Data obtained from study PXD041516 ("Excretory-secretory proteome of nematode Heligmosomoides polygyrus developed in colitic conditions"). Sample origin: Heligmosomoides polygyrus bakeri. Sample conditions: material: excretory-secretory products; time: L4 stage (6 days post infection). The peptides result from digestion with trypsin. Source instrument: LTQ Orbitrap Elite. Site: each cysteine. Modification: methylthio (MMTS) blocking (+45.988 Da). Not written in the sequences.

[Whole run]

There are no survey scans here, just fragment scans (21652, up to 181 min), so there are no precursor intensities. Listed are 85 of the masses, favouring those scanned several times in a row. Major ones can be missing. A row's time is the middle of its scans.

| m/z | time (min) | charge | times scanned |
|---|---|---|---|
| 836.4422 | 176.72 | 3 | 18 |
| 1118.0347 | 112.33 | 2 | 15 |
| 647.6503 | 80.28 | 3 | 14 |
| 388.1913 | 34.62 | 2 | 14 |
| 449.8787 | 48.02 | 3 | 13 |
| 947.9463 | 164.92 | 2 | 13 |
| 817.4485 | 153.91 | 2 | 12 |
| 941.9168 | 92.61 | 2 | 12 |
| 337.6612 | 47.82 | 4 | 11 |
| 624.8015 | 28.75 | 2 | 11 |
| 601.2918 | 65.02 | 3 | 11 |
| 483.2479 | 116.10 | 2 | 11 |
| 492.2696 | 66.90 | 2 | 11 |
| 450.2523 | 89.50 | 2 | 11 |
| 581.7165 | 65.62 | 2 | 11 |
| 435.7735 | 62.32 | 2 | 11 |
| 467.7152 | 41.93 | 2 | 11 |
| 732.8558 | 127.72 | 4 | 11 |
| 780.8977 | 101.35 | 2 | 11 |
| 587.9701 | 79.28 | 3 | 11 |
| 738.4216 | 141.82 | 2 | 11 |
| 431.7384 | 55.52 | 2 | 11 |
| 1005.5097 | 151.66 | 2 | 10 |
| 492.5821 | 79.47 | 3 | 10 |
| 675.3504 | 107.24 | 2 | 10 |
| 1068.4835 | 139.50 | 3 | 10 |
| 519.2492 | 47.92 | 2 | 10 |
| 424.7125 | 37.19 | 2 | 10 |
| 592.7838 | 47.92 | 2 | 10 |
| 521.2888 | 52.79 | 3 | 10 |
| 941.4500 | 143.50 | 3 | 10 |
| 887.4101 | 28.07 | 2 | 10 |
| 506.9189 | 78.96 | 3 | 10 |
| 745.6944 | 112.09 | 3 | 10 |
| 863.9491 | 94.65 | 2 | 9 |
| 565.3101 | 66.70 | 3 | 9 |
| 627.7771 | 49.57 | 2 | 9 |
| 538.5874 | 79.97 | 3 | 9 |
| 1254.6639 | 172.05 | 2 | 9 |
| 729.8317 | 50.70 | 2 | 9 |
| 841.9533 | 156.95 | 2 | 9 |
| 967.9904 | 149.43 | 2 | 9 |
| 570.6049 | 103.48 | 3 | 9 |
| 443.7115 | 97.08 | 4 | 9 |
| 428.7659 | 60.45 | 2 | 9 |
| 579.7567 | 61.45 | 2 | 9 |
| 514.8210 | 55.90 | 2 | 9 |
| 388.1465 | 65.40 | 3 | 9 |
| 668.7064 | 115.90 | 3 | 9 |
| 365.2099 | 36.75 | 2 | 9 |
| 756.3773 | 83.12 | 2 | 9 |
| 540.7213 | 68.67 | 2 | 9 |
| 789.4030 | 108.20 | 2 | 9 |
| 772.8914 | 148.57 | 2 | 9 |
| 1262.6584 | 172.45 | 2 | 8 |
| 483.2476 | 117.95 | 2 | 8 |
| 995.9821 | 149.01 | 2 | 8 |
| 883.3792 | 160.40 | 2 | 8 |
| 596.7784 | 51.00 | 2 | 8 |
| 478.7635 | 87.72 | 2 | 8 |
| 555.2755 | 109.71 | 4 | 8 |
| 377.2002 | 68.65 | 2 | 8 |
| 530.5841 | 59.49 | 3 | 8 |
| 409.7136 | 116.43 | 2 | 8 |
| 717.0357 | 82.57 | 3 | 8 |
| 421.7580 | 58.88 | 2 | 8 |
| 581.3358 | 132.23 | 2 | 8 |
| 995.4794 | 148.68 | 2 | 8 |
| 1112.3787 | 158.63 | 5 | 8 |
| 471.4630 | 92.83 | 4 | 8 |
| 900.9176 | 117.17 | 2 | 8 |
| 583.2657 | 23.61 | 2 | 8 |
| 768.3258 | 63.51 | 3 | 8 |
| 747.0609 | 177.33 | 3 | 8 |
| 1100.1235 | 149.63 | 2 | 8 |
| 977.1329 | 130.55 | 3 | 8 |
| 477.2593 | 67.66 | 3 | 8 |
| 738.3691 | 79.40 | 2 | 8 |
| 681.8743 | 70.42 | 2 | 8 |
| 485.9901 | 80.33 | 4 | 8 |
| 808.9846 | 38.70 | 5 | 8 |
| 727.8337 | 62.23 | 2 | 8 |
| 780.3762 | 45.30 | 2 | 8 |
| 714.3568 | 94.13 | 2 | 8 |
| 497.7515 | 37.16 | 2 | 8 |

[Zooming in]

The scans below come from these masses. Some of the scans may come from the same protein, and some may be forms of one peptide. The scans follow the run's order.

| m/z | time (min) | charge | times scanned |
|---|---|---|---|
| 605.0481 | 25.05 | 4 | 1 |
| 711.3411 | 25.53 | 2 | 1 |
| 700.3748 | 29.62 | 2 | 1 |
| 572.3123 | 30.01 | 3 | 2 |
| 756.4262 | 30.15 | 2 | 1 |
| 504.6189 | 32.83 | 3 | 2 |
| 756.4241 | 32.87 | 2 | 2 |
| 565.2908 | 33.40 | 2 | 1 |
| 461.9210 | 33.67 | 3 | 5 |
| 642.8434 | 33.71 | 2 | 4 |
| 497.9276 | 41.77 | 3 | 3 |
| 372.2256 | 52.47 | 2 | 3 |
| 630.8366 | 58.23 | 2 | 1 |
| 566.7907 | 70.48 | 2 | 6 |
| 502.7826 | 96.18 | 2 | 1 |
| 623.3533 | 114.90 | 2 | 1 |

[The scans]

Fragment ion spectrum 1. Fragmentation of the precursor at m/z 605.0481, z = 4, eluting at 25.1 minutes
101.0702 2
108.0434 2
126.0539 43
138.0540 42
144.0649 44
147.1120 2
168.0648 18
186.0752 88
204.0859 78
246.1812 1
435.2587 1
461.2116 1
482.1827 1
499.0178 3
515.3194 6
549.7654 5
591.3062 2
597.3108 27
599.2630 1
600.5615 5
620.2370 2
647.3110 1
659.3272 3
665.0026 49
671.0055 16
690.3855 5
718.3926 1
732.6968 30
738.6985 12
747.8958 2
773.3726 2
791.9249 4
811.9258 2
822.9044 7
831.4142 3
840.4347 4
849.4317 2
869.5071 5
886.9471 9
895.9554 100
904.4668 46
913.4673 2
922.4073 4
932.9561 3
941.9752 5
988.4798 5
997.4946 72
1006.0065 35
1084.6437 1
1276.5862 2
Top candidate: QGQDAHSSKPEKPATVK, carrying O-linked sugar of composition HexNAc3 (+609.238 Da) at an undetermined site
Confidence: 0.90
Not ruled out: n/a
Protein: DUF4794 domain-containing protein (HPBE_LOCUS426, A0A183F2Q1)
Fragment assignments: {"147.11": "y1", "246.18": "y2", "515.32": "y5", "869.51": "y8", "435.26": "y8^2", "1084.64": "y10", "690.39": "y13^2", "747.90": "y14^2", "811.93": "y15^2", "840.43": "y16^2", "647.31": "b12^2", "831.41": "b16^2", "620.24": "b6-NH3", "922.41": "b9-NH3", "461.21": "b9-H2O^2", "1276.59": "b12-NH3", "773.37": "b15-NH3^2", "822.90": "b16-NH3^2", "101.07": "a1", "138.05": "ox HexNAc fragment", "144.06": "ox HexNAc fragment", "168.06": "ox HexNAc-2H2O", "186.08": "ox HexNAc-H2O", "204.09": "ox HexNAc", "671.01": "Y1^3", "904.47": "Y0^2", "1006.01": "Y1^2"}

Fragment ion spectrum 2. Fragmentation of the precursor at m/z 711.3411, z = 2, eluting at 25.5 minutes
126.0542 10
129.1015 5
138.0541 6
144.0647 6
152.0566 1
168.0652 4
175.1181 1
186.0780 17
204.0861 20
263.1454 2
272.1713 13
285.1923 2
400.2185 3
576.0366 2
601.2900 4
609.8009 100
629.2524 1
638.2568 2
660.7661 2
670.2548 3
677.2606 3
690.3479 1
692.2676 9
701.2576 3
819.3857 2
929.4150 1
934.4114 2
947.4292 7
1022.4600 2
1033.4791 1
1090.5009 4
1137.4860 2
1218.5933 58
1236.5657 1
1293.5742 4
Top candidate: KGVDETTSEPR with O-linked sugar of composition HexNAc1 (+203.079 Da); the site is not settled
Confidence: 0.90
Not ruled out: n/a
Protein: DUF4794 domain-containing protein (HPBE_LOCUS426, A0A183F2Q1)
Fragment assignments: {"175.12": "y1", "272.17": "y2", "690.35": "y6", "819.39": "y7", "934.41": "y8", "1033.48": "y9", "1090.50": "y10", "285.19": "b3", "400.22": "b4", "947.43": "b9", "929.42": "b9-H2O", "138.05": "ox HexNAc fragment", "144.06": "ox HexNAc fragment", "168.07": "ox HexNAc-2H2O", "186.08": "ox HexNAc-H2O", "204.09": "ox HexNAc", "609.80": "Y0^2", "1218.59": "Y0"}

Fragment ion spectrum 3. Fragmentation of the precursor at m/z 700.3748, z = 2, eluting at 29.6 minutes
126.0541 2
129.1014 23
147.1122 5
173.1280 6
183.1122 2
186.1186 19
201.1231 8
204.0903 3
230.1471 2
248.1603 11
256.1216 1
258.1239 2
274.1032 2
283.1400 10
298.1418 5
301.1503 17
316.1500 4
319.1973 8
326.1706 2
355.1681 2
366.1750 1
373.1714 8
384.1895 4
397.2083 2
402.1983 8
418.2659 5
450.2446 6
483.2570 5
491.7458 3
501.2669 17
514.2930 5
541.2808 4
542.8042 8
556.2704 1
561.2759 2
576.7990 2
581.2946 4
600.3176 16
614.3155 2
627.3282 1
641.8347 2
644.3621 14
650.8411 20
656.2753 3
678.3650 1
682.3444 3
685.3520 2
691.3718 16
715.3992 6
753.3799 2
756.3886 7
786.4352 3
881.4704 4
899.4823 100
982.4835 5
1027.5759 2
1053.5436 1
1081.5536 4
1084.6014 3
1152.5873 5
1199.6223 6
Top candidate: VTDGKP[+15.9949]AAPEVATK
Confidence: 0.90
Not ruled out: n/a
Protein: DUF4794 domain-containing protein (HPBE_LOCUS426, A0A183F2Q1)
Fragment assignments: {"147.11": "y1", "248.16": "y2", "319.20": "y3", "418.27": "y4", "644.36": "y6", "715.40": "y7", "786.44": "y8", "899.48": "y9", "450.24": "y9^2", "1027.58": "y10", "514.29": "y10^2", "1084.60": "y11", "542.80": "y11^2", "1199.62": "y12", "600.32": "y12^2", "650.84": "y13^2", "201.12": "b2", "316.15": "b3", "373.17": "b4", "501.27": "b5", "614.32": "b6", "685.35": "b7", "756.39": "b8", "982.48": "b10", "491.75": "b10^2", "1081.55": "b11", "541.28": "b11^2", "1152.59": "b12", "576.80": "b12^2", "627.33": "b13^2", "129.10": "y1-H2O", "230.15": "y2-H2O", "881.47": "y9-H2O", "641.83": "y13-H2O^2", "183.11": "b2-H2O", "298.14": "b3-H2O", "483.26": "b5-H2O", "173.13": "a2", "691.37": "p-H2O^2", "274.10": "TDG internal", "301.15": "DGK internal", "326.17": "PEV internal", "397.21": "APEV internal", "402.20": "TDGK internal", "581.29": "P[+15.9949]AAPEV internal"}

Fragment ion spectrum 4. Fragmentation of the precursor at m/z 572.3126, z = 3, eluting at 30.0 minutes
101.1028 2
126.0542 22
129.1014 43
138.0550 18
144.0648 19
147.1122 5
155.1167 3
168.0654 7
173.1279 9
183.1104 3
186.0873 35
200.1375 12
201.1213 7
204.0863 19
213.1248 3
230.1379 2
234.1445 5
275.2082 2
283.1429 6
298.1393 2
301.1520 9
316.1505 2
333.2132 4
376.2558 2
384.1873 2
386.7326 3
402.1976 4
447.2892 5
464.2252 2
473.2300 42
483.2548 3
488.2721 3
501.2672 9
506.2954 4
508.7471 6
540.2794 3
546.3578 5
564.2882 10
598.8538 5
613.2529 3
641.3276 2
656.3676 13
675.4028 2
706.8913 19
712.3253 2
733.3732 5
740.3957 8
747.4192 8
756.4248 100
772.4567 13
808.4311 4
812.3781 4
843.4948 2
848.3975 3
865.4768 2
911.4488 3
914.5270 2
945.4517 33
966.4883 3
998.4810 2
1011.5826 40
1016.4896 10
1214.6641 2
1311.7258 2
Top candidate: VTDGKPAAPEVATKK and O-linked sugar of composition HexNAc1 (+203.079 Da), position not fixed by the fragments
Confidence: 0.90
Not ruled out: n/a
Protein: DUF4794 domain-containing protein (HPBE_LOCUS426, A0A183F2Q1)
Fragment assignments: {"147.11": "y1", "275.21": "y2", "376.26": "y3", "447.29": "y4", "546.36": "y5", "675.40": "y6", "772.46": "y7", "386.73": "y7^2", "843.49": "y8", "914.53": "y9", "1011.58": "y10", "506.30": "y10^2", "598.85": "y12^2", "1311.73": "y13", "656.37": "y13^2", "706.89": "y14^2", "201.12": "b2", "316.15": "b3", "501.27": "b5", "740.40": "b8", "966.49": "b10", "129.10": "y1-H2O", "183.11": "b2-H2O", "298.14": "b3-H2O", "483.25": "b5-H2O", "173.13": "a2", "138.06": "ox HexNAc fragment", "144.06": "ox HexNAc fragment", "168.07": "ox HexNAc-2H2O", "204.09": "ox HexNAc", "756.42": "Y0^2", "301.15": "DGK internal", "402.20": "TDGK internal"}

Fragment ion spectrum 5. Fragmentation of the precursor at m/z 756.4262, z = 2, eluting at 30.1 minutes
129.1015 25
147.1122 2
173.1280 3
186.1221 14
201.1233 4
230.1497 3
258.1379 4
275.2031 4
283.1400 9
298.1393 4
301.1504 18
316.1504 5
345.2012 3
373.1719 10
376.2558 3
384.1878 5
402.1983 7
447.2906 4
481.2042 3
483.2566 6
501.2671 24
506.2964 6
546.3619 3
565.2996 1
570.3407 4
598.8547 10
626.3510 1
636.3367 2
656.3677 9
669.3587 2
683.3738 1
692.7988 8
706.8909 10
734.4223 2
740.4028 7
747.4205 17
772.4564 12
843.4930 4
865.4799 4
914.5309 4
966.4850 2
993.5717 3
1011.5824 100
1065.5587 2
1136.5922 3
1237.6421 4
Against scan 3, the neutral mass is about 112.10 Da heavier. Recurring here: that scan's b2, b3, b4, b5 and y1. Shifted by that mass, divided by the ion's charge: scan 3's b13^2 to 683.37 (b14^2 here), y9 to 1011.58 (y10 here), y9^2 to 506.30 (y10^2 here), y10^2 to 570.34 (y11^2 here), y11^2 to 598.85 (y12^2 here).
Top candidate: VTDGKPAAPEVATKK
Confidence: 0.99
Not ruled out: n/a
Protein: DUF4794 domain-containing protein (HPBE_LOCUS426, A0A183F2Q1)
Fragment assignments: {"147.11": "y1", "376.26": "y3", "447.29": "y4", "546.36": "y5", "772.46": "y7", "843.49": "y8", "914.53": "y9", "1011.58": "y10", "506.30": "y10^2", "570.34": "y11^2", "598.85": "y12^2", "656.37": "y13^2", "706.89": "y14^2", "201.12": "b2", "316.15": "b3", "373.17": "b4", "501.27": "b5", "669.36": "b7", "966.49": "b10", "1065.56": "b11", "1136.59": "b12", "1237.64": "b13", "683.37": "b14^2", "129.10": "y1-H2O", "993.57": "y10-H2O", "298.14": "b3-H2O", "483.26": "b5-H2O", "173.13": "a2", "747.42": "p-H2O^2", "186.12": "GK internal", "230.15": "TK internal", "301.15": "DGK internal", "402.20": "TDGK internal", "565.30": "PAAPEV internal", "626.35": "PEVATK internal"}

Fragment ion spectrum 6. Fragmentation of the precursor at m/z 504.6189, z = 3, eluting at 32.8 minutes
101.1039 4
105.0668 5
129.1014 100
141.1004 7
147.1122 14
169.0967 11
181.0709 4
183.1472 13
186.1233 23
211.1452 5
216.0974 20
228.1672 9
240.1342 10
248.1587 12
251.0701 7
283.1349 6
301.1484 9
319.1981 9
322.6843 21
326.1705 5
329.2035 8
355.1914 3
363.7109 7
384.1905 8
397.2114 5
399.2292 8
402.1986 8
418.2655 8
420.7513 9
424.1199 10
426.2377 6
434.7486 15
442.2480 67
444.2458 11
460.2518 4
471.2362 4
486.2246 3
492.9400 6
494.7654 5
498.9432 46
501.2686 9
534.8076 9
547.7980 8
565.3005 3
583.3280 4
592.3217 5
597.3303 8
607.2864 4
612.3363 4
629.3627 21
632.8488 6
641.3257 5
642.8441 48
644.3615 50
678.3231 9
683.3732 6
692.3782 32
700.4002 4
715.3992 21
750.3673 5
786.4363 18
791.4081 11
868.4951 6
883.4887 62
Relative to scan 3, the neutral mass is about 112.10 Da heavier. Shared peaks include that scan's y1, y2, y3, y4, y6, y7 and y8. Moved by the same mass, divided by the ion's charge: that scan's b8 to 868.50 (b9 here), b10^2 to 547.80 (b11^2 here), b11^2 to 597.33 (b12^2 here), b12^2 to 632.85 (b13^2 here), b13^2 to 683.37 (b14^2 here).
Top candidate: KVTDGKPAAPEVATK
Confidence: 0.99
Not ruled out: n/a
Protein: DUF4794 domain-containing protein (HPBE_LOCUS426, A0A183F2Q1)
Fragment assignments: {"147.11": "y1", "248.16": "y2", "319.20": "y3", "418.27": "y4", "644.36": "y6", "322.68": "y6^2", "715.40": "y7", "786.44": "y8", "883.49": "y9", "442.25": "y9^2", "534.81": "y11^2", "592.32": "y12^2", "642.84": "y13^2", "692.38": "y14^2", "444.25": "b4", "501.27": "b5", "629.36": "b6", "363.71": "b7^2", "399.23": "b8^2", "868.50": "b9", "434.75": "b9^2", "547.80": "b11^2", "597.33": "b12^2", "632.85": "b13^2", "683.37": "b14^2", "129.10": "y1-H2O", "211.15": "b2-NH3", "426.24": "b4-H2O", "612.34": "b6-NH3", "498.94": "p-NH3^3", "169.10": "PA internal", "186.12": "GK internal", "240.13": "PAA internal", "301.15": "DGK internal", "326.17": "PEV internal", "397.21": "APEV internal", "402.20": "TDGK internal", "565.30": "PAAPEV internal"}

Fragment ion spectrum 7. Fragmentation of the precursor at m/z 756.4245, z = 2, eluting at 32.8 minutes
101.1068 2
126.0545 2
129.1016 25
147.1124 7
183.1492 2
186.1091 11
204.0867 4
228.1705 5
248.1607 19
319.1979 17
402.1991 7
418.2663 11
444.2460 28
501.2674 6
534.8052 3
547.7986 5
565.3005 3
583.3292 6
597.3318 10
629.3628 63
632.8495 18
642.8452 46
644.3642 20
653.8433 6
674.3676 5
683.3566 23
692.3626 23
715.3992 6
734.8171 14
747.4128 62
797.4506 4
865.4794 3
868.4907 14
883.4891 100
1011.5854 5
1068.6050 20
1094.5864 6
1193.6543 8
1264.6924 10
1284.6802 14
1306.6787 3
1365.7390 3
The same neutral mass as scan 6, in a different charge state and at about the same time. The peaks in common include scan 6's y2, y3, y4, y6, y7, y9, y11^2 and y13^2.
Top candidate: KVTDGKPAAPEVATK
Confidence: 0.99
Not ruled out: n/a
Protein: DUF4794 domain-containing protein (HPBE_LOCUS426, A0A183F2Q1)
Fragment assignments: {"147.11": "y1", "248.16": "y2", "319.20": "y3", "418.27": "y4", "644.36": "y6", "715.40": "y7", "883.49": "y9", "1011.59": "y10", "1068.61": "y11", "534.81": "y11^2", "1284.68": "y13", "642.85": "y13^2", "228.17": "b2", "444.25": "b4", "501.27": "b5", "629.36": "b6", "797.45": "b8", "868.49": "b9", "1094.59": "b11", "547.80": "b11^2", "1193.65": "b12", "597.33": "b12^2", "1264.69": "b13", "632.85": "b13^2", "1365.74": "b14", "129.10": "y1-H2O", "865.48": "y9-H2O", "674.37": "b14-H2O^2", "101.11": "a1", "402.20": "TDGK internal", "565.30": "PAAPEV internal"}

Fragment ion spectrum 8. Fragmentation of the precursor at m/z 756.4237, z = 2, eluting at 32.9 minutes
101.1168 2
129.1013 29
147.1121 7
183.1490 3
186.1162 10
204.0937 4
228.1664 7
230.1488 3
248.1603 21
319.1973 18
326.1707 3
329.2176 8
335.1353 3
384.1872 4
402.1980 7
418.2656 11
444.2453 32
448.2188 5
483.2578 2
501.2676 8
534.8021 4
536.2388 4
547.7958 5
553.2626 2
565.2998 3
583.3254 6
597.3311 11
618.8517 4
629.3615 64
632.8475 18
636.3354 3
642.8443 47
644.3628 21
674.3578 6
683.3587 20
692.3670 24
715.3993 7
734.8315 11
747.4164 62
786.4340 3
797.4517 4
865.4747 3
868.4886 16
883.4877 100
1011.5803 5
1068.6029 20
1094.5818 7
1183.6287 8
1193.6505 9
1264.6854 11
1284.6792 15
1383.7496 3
Same precursor as scan 7 and at about the same time. Shared peaks include scan 7's y6, y7, y9, y10, y11, y11^2, y13 and y13^2.
Top candidate: KVTDGKPAAPEVATK
Confidence: 0.99
Not ruled out: n/a
Protein: DUF4794 domain-containing protein (HPBE_LOCUS426, A0A183F2Q1)
Fragment assignments: {"147.11": "y1", "248.16": "y2", "319.20": "y3", "418.27": "y4", "644.36": "y6", "715.40": "y7", "786.43": "y8", "883.49": "y9", "1011.58": "y10", "1068.60": "y11", "534.80": "y11^2", "1183.63": "y12", "1284.68": "y13", "642.84": "y13^2", "1383.75": "y14", "329.22": "b3", "444.25": "b4", "501.27": "b5", "629.36": "b6", "797.45": "b8", "868.49": "b9", "1094.58": "b11", "547.80": "b11^2", "1193.65": "b12", "597.33": "b12^2", "1264.69": "b13", "632.85": "b13^2", "129.10": "y1-H2O", "230.15": "y2-H2O", "865.47": "y9-H2O", "483.26": "b5-H2O", "747.42": "p-H2O^2", "326.17": "PEV internal", "402.20": "TDGK internal", "565.30": "PAAPEV internal"}

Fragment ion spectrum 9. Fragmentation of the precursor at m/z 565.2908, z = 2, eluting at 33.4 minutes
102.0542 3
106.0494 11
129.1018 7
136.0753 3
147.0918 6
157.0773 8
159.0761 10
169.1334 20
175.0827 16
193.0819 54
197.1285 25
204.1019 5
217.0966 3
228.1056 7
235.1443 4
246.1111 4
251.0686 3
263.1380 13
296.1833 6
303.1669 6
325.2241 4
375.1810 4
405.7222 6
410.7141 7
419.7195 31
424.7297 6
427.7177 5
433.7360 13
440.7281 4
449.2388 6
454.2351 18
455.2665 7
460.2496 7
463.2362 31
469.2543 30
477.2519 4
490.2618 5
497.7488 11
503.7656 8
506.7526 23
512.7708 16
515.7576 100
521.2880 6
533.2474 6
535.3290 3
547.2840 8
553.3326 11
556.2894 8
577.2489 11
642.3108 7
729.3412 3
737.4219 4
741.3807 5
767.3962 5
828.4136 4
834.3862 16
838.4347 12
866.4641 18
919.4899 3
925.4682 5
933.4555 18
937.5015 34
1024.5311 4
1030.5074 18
Top candidate: VPVKEPSEASS
Confidence: 0.99
Not ruled out: n/a
Protein: DUF4794 domain-containing protein (HPBE_LOCUS426, A0A183F2Q1)
Fragment assignments: {"106.05": "y1", "193.08": "y2", "577.25": "y6", "834.39": "y8", "933.46": "y9", "1030.51": "y10", "515.76": "y10^2", "197.13": "b2", "553.33": "b5", "737.42": "b7", "866.46": "b8", "433.74": "b8^2", "937.50": "b9", "469.25": "b9^2", "1024.53": "b10", "512.77": "b10^2", "246.11": "y3-H2O", "506.75": "y10-H2O^2", "535.33": "b5-H2O", "424.73": "b8-H2O^2", "919.49": "b9-H2O", "460.25": "b9-H2O^2", "503.77": "b10-H2O^2", "169.13": "a2", "556.29": "p-H2O^2", "159.08": "AS internal", "325.22": "PVK internal", "102.05": "E immonium"}

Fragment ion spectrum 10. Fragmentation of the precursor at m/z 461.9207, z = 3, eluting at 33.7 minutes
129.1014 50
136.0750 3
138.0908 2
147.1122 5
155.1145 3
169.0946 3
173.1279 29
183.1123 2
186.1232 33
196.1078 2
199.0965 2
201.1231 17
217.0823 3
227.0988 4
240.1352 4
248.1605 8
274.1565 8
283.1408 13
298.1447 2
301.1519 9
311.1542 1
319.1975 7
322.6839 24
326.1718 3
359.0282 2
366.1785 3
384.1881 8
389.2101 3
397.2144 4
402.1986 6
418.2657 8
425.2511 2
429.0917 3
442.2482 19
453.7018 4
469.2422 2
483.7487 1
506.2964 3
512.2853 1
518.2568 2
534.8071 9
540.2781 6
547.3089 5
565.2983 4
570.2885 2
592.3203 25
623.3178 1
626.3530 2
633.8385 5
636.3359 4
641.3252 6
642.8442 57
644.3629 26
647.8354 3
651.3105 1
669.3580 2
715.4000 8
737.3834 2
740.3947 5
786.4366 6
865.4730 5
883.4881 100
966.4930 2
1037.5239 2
Relative to scan 3, this peptide measures about 15.99 Da lighter. Recurring here: scan 3's b2, y1, y2, y3, y4, y6, y7 and y8. Moved by the same mass, divided by the ion's charge: that scan's b7 to 669.36, b8 to 740.39, b10 to 966.49, b10^2 to 483.75, y9 to 883.49.
Top candidate: VTDGKPAAPEVATK
Confidence: 0.99
Not ruled out: n/a
Protein: DUF4794 domain-containing protein (HPBE_LOCUS426, A0A183F2Q1)
Fragment assignments: {"147.11": "y1", "248.16": "y2", "319.20": "y3", "418.27": "y4", "547.31": "y5", "274.16": "y5^2", "644.36": "y6", "322.68": "y6^2", "715.40": "y7", "786.44": "y8", "883.49": "y9", "442.25": "y9^2", "506.30": "y10^2", "534.81": "y11^2", "592.32": "y12^2", "642.84": "y13^2", "201.12": "b2", "669.36": "b7", "740.39": "b8", "966.49": "b10", "483.75": "b10^2", "129.10": "y1-H2O", "626.35": "y6-H2O", "865.47": "y9-H2O", "633.84": "y13-H2O^2", "183.11": "b2-H2O", "173.13": "a2", "186.12": "GK internal", "217.08": "TD internal", "240.14": "PAA internal", "301.15": "DGK internal", "326.17": "PEV internal", "402.20": "TDGK internal", "565.30": "PAAPEV internal"}

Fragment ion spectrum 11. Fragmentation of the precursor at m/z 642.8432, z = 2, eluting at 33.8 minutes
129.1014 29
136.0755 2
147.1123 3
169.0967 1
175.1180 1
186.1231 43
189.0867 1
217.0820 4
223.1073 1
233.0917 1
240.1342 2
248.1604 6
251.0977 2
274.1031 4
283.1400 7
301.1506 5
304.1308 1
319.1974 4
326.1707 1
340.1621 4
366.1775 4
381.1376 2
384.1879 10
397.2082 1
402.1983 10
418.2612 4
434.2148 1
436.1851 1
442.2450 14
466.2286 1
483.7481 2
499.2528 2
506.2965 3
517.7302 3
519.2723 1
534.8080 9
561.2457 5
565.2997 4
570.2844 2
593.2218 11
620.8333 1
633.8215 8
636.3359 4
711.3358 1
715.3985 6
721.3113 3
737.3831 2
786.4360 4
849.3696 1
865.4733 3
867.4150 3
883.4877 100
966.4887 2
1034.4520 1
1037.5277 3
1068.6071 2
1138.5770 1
Against scan 10, the neutral mass is about 99.07 Da lighter. The peaks in common include that scan's y3, y4, y7, y8, y9, y9^2, y10^2 and y11^2. Moved by the same mass, divided by the ion's charge: scan 10's b7 to 570.28 (b6 here), b10 to 867.42 (b9 here), b10^2 to 434.21 (b9^2 here).
Top candidate: TDGKPAAPEVATK
Confidence: 0.99
Not ruled out: n/a
Protein: DUF4794 domain-containing protein (HPBE_LOCUS426, A0A183F2Q1)
Fragment assignments: {"147.11": "y1", "248.16": "y2", "319.20": "y3", "418.26": "y4", "715.40": "y7", "786.44": "y8", "883.49": "y9", "442.25": "y9^2", "506.30": "y10^2", "1068.61": "y11", "534.81": "y11^2", "217.08": "b2", "274.10": "b3", "402.20": "b4", "499.25": "b5", "570.28": "b6", "867.42": "b9", "434.21": "b9^2", "966.49": "b10", "483.75": "b10^2", "1037.53": "b11", "519.27": "b11^2", "1138.58": "b12", "129.10": "y1-H2O", "865.47": "y9-H2O", "384.19": "b4-H2O", "189.09": "a2", "169.10": "PA internal", "186.12": "GK internal", "240.13": "PAA internal", "301.15": "DGK internal", "326.17": "PEV internal", "397.21": "APEV internal", "466.23": "PAAPE internal", "565.30": "PAAPEV internal"}

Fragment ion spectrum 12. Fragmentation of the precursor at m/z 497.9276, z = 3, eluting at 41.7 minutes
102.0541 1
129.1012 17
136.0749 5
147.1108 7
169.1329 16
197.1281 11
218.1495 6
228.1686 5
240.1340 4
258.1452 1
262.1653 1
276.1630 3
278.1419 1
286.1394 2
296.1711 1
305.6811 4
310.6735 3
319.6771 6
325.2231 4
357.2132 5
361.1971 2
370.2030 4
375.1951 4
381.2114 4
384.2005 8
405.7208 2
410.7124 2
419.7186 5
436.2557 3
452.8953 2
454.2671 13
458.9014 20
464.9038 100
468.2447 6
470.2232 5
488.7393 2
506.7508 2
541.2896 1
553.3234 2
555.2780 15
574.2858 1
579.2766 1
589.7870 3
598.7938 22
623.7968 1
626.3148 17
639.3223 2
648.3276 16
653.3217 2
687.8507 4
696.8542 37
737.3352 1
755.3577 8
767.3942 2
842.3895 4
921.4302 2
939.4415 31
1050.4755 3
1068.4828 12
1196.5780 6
Against scan 9, the neutral mass is about 362.19 Da heavier. Shared peaks include scan 9's b2. Moved by the same mass, divided by the ion's charge: that scan's y1 to 468.24 (y4 here), y2 to 555.28 (y5 here), y6 to 939.44 (y9 here), y8 to 1196.58 (y11 here), y10^2 to 696.85 (y13^2 here).
Top candidate: VPVKEPSEASSYAK
Confidence: 0.99
Not ruled out: n/a
Protein: DUF4794 domain-containing protein (HPBE_LOCUS426, A0A183F2Q1)
Fragment assignments: {"147.11": "y1", "218.15": "y2", "381.21": "y3", "468.24": "y4", "555.28": "y5", "278.14": "y5^2", "626.31": "y6", "755.36": "y7", "842.39": "y8", "939.44": "y9", "470.22": "y9^2", "1068.48": "y10", "1196.58": "y11", "598.79": "y11^2", "648.33": "y12^2", "696.85": "y13^2", "464.90": "y13^3", "197.13": "b2", "129.10": "y1-H2O", "921.43": "y9-H2O", "1050.48": "y10-H2O", "589.79": "y11-H2O^2", "639.32": "y12-H2O^2", "687.85": "y13-H2O^2", "169.13": "a2", "228.17": "VK internal", "240.13": "KE-H2O internal", "258.15": "KE internal", "325.22": "PVK internal", "357.21": "VKE internal", "454.27": "PVKE internal", "102.05": "E immonium", "136.07": "Y immonium"}

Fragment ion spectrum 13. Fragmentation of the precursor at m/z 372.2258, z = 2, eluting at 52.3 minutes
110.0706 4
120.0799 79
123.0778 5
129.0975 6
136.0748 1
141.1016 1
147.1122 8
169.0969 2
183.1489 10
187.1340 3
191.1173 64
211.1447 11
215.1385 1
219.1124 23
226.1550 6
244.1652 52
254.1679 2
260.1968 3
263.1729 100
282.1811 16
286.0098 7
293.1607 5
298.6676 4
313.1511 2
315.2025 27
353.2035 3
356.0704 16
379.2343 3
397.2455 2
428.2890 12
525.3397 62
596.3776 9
Top candidate: FAPLAPK
Confidence: 0.99
Not ruled out: n/a
Protein: DUF4794 domain-containing protein (HPBE_LOCUS426, A0A183F2Q1)
Fragment assignments: {"147.11": "y1", "244.17": "y2", "315.20": "y3", "428.29": "y4", "525.34": "y5", "263.17": "y5^2", "596.38": "y6", "219.11": "b2", "226.16": "y2-H2O", "191.12": "a2", "141.10": "AP-CO internal", "169.10": "AP internal", "183.15": "PL-CO internal", "211.14": "PL internal", "282.18": "APL internal", "379.23": "PLAP internal", "120.08": "F immonium"}

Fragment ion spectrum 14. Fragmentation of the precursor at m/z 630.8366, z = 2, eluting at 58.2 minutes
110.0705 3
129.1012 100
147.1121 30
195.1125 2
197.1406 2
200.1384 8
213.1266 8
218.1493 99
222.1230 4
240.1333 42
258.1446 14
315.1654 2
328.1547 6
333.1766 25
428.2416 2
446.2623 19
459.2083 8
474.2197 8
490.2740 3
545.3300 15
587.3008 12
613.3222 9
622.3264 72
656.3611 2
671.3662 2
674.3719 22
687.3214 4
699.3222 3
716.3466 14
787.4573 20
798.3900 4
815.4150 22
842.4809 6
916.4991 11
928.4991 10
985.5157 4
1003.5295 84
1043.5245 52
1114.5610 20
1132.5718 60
Top candidate: KESEIEVLDAK
Confidence: 0.99
Not ruled out: n/a
Protein: DUF4794 domain-containing protein (HPBE_LOCUS426, A0A183F2Q1)
Fragment assignments: {"147.11": "y1", "218.15": "y2", "333.18": "y3", "446.26": "y4", "545.33": "y5", "674.37": "y6", "787.46": "y7", "916.50": "y8", "1003.53": "y9", "1132.57": "y10", "258.14": "b2", "474.22": "b4", "587.30": "b5", "716.35": "b6", "815.42": "b7", "928.50": "b8", "1043.52": "b9", "1114.56": "b10", "129.10": "y1-H2O", "200.14": "y2-H2O", "315.17": "y3-H2O", "656.36": "y6-H2O", "985.52": "y9-H2O", "240.13": "b2-H2O", "699.32": "b6-NH3", "798.39": "b7-NH3", "622.33": "p-NH3^2", "459.21": "ESEI internal"}

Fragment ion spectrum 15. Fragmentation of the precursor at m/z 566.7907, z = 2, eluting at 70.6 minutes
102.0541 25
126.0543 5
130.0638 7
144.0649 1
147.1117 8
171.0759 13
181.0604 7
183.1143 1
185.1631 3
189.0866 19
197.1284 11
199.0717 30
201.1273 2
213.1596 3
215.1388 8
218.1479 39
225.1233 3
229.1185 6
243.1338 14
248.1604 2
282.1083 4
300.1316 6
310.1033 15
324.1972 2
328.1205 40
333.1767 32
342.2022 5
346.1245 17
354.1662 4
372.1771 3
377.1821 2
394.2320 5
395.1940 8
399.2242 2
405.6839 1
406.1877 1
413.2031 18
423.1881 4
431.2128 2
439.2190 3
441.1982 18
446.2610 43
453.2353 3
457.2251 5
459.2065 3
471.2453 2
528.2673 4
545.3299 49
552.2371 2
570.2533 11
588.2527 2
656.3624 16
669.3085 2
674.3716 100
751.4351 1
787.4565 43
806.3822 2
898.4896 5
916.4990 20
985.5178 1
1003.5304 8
Against scan 14, the neutral mass is about 128.09 Da lighter. Recurring here: that scan's y2, y3, y4, y5, y6, y7, y8 and y9. Moved by the same mass: that scan's b4 to 346.12 (b3 here), b5 to 459.21 (b4 here), b6 to 588.25 (b5 here).
Top candidate: ESEIEVLDAK
Confidence: 0.99
Not ruled out: n/a
Protein: DUF4794 domain-containing protein (HPBE_LOCUS426, A0A183F2Q1)
Fragment assignments: {"147.11": "y1", "218.15": "y2", "333.18": "y3", "446.26": "y4", "545.33": "y5", "674.37": "y6", "787.46": "y7", "394.23": "y7^2", "916.50": "y8", "1003.53": "y9", "346.12": "b3", "459.21": "b4", "588.25": "b5", "656.36": "y6-H2O", "898.49": "y8-H2O", "985.52": "y9-H2O", "199.07": "b2-H2O", "441.20": "b4-H2O", "669.31": "b6-H2O", "102.05": "a1", "189.09": "a2", "431.21": "a4", "185.16": "VL-CO internal", "213.16": "VL internal", "215.14": "EI-CO internal", "225.12": "EI-H2O internal", "229.12": "EV internal", "243.13": "EI internal", "342.20": "IEV internal", "354.17": "EIE-H2O internal", "372.18": "EIE internal", "399.22": "VLDA internal", "471.25": "EIEV internal"}

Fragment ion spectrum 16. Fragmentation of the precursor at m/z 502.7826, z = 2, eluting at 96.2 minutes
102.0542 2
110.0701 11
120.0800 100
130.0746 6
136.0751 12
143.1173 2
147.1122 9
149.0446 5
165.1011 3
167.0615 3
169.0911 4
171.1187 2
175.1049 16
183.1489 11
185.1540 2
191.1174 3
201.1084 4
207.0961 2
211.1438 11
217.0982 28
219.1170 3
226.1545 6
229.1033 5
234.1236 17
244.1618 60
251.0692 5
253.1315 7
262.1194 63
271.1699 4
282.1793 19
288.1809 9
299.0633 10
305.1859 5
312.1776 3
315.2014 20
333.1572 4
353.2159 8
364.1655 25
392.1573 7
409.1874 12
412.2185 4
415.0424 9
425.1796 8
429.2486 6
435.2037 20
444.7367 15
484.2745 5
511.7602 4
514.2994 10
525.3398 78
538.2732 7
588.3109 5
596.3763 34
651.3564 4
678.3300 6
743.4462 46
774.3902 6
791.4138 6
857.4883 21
Relative to scan 13, this peptide measures about 261.11 Da heavier. The peaks in common include that scan's y1, y3, y5 and y6.
Top candidate: FNFAPLAPK
Confidence: 0.99
Not ruled out: n/a
Protein: DUF4794 domain-containing protein (HPBE_LOCUS426, A0A183F2Q1)
Fragment assignments: {"147.11": "y1", "315.20": "y3", "525.34": "y5", "596.38": "y6", "743.45": "y7", "857.49": "y8", "429.25": "y8^2", "262.12": "b2", "409.19": "b3", "226.15": "y2-H2O", "392.16": "b3-NH3", "234.12": "a2", "183.15": "PL-CO internal", "211.14": "PL internal", "282.18": "APL internal", "333.16": "NFA internal", "353.22": "APLA internal", "120.08": "F immonium"}

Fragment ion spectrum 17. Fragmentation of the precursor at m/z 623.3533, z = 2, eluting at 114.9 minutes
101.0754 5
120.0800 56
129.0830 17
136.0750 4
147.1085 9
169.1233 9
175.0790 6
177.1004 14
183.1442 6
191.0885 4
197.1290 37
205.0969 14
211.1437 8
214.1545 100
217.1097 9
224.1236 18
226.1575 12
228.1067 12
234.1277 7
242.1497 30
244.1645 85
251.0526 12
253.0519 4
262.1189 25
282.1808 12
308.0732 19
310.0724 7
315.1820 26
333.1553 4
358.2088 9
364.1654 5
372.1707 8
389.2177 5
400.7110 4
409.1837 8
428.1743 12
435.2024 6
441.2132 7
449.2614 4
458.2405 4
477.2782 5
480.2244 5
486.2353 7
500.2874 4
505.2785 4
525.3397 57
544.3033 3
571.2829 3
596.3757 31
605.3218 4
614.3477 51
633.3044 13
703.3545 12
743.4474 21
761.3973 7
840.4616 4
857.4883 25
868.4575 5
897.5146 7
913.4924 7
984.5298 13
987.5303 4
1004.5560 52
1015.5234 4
Compared with scan 16, the neutral mass is about 241.14 Da heavier. The peaks in common include that scan's y5, y6, y7 and y8.
Top candidate: QIFNFAPLAPK
Confidence: 0.99
Not ruled out: n/a
Protein: DUF4794 domain-containing protein (HPBE_LOCUS426, A0A183F2Q1)
Fragment assignments: {"244.16": "y2", "525.34": "y5", "596.38": "y6", "743.45": "y7", "857.49": "y8", "1004.56": "y9", "242.15": "b2", "389.22": "b3", "840.46": "y8-NH3", "987.53": "y9-NH3", "486.24": "b4-NH3", "633.30": "b5-NH3", "703.35": "b6-H2O", "913.49": "b8-H2O", "984.53": "b9-H2O", "214.15": "a2", "614.35": "p-H2O^2", "211.14": "PL internal", "262.12": "FN internal", "282.18": "APL internal", "333.16": "NFA internal", "409.18": "FNF internal", "480.22": "FNFA internal", "120.08": "F immonium"}

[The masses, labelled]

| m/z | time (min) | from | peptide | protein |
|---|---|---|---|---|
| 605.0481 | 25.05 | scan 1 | QGQDAHSSKPEKPATVK with O-linked sugar of composition HexNAc3 (+609.238 Da) (unlocalised) | DUF4794 domain-containing protein (A0A183F2Q1) |
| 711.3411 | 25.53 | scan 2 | KGVDETTSEPR, carrying O-linked sugar of composition HexNAc1 (+203.079 Da) at an undetermined site | DUF4794 domain-containing protein (A0A183F2Q1) |
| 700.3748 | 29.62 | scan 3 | VTDGKP[+15.9949]AAPEVATK | DUF4794 domain-containing protein (A0A183F2Q1) |
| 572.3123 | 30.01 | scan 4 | VTDGKPAAPEVATKK plus O-linked sugar of composition HexNAc1 (+203.079 Da), site not determined | DUF4794 domain-containing protein (A0A183F2Q1) |
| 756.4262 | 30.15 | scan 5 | VTDGKPAAPEVATKK | DUF4794 domain-containing protein (A0A183F2Q1) |
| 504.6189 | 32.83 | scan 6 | KVTDGKPAAPEVATK | DUF4794 domain-containing protein (A0A183F2Q1) |
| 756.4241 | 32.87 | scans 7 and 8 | KVTDGKPAAPEVATK | DUF4794 domain-containing protein (A0A183F2Q1) |
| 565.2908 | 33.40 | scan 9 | VPVKEPSEASS | DUF4794 domain-containing protein (A0A183F2Q1) |
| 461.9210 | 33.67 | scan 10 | VTDGKPAAPEVATK | DUF4794 domain-containing protein (A0A183F2Q1) |
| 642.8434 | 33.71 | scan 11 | TDGKPAAPEVATK | DUF4794 domain-containing protein (A0A183F2Q1) |
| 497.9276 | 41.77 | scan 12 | VPVKEPSEASSYAK | DUF4794 domain-containing protein (A0A183F2Q1) |
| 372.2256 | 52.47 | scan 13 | FAPLAPK | DUF4794 domain-containing protein (A0A183F2Q1) |
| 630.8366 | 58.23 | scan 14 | KESEIEVLDAK | DUF4794 domain-containing protein (A0A183F2Q1) |
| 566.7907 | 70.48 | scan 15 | ESEIEVLDAK | DUF4794 domain-containing protein (A0A183F2Q1) |
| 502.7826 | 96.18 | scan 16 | FNFAPLAPK | DUF4794 domain-containing protein (A0A183F2Q1) |
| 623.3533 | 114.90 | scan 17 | QIFNFAPLAPK | DUF4794 domain-containing protein (A0A183F2Q1) |

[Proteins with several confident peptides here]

- Scans 1, 2, 3, 4, 5, 6, 7, 8, 9, 10, 11, 12, 13, 14, 15, 16 and 17: 13 peptides of DUF4794 domain-containing protein (HPBE_LOCUS426, A0A183F2Q1). These scans cover residues 71-108, 177-187 and 215-243 of its 355 residues.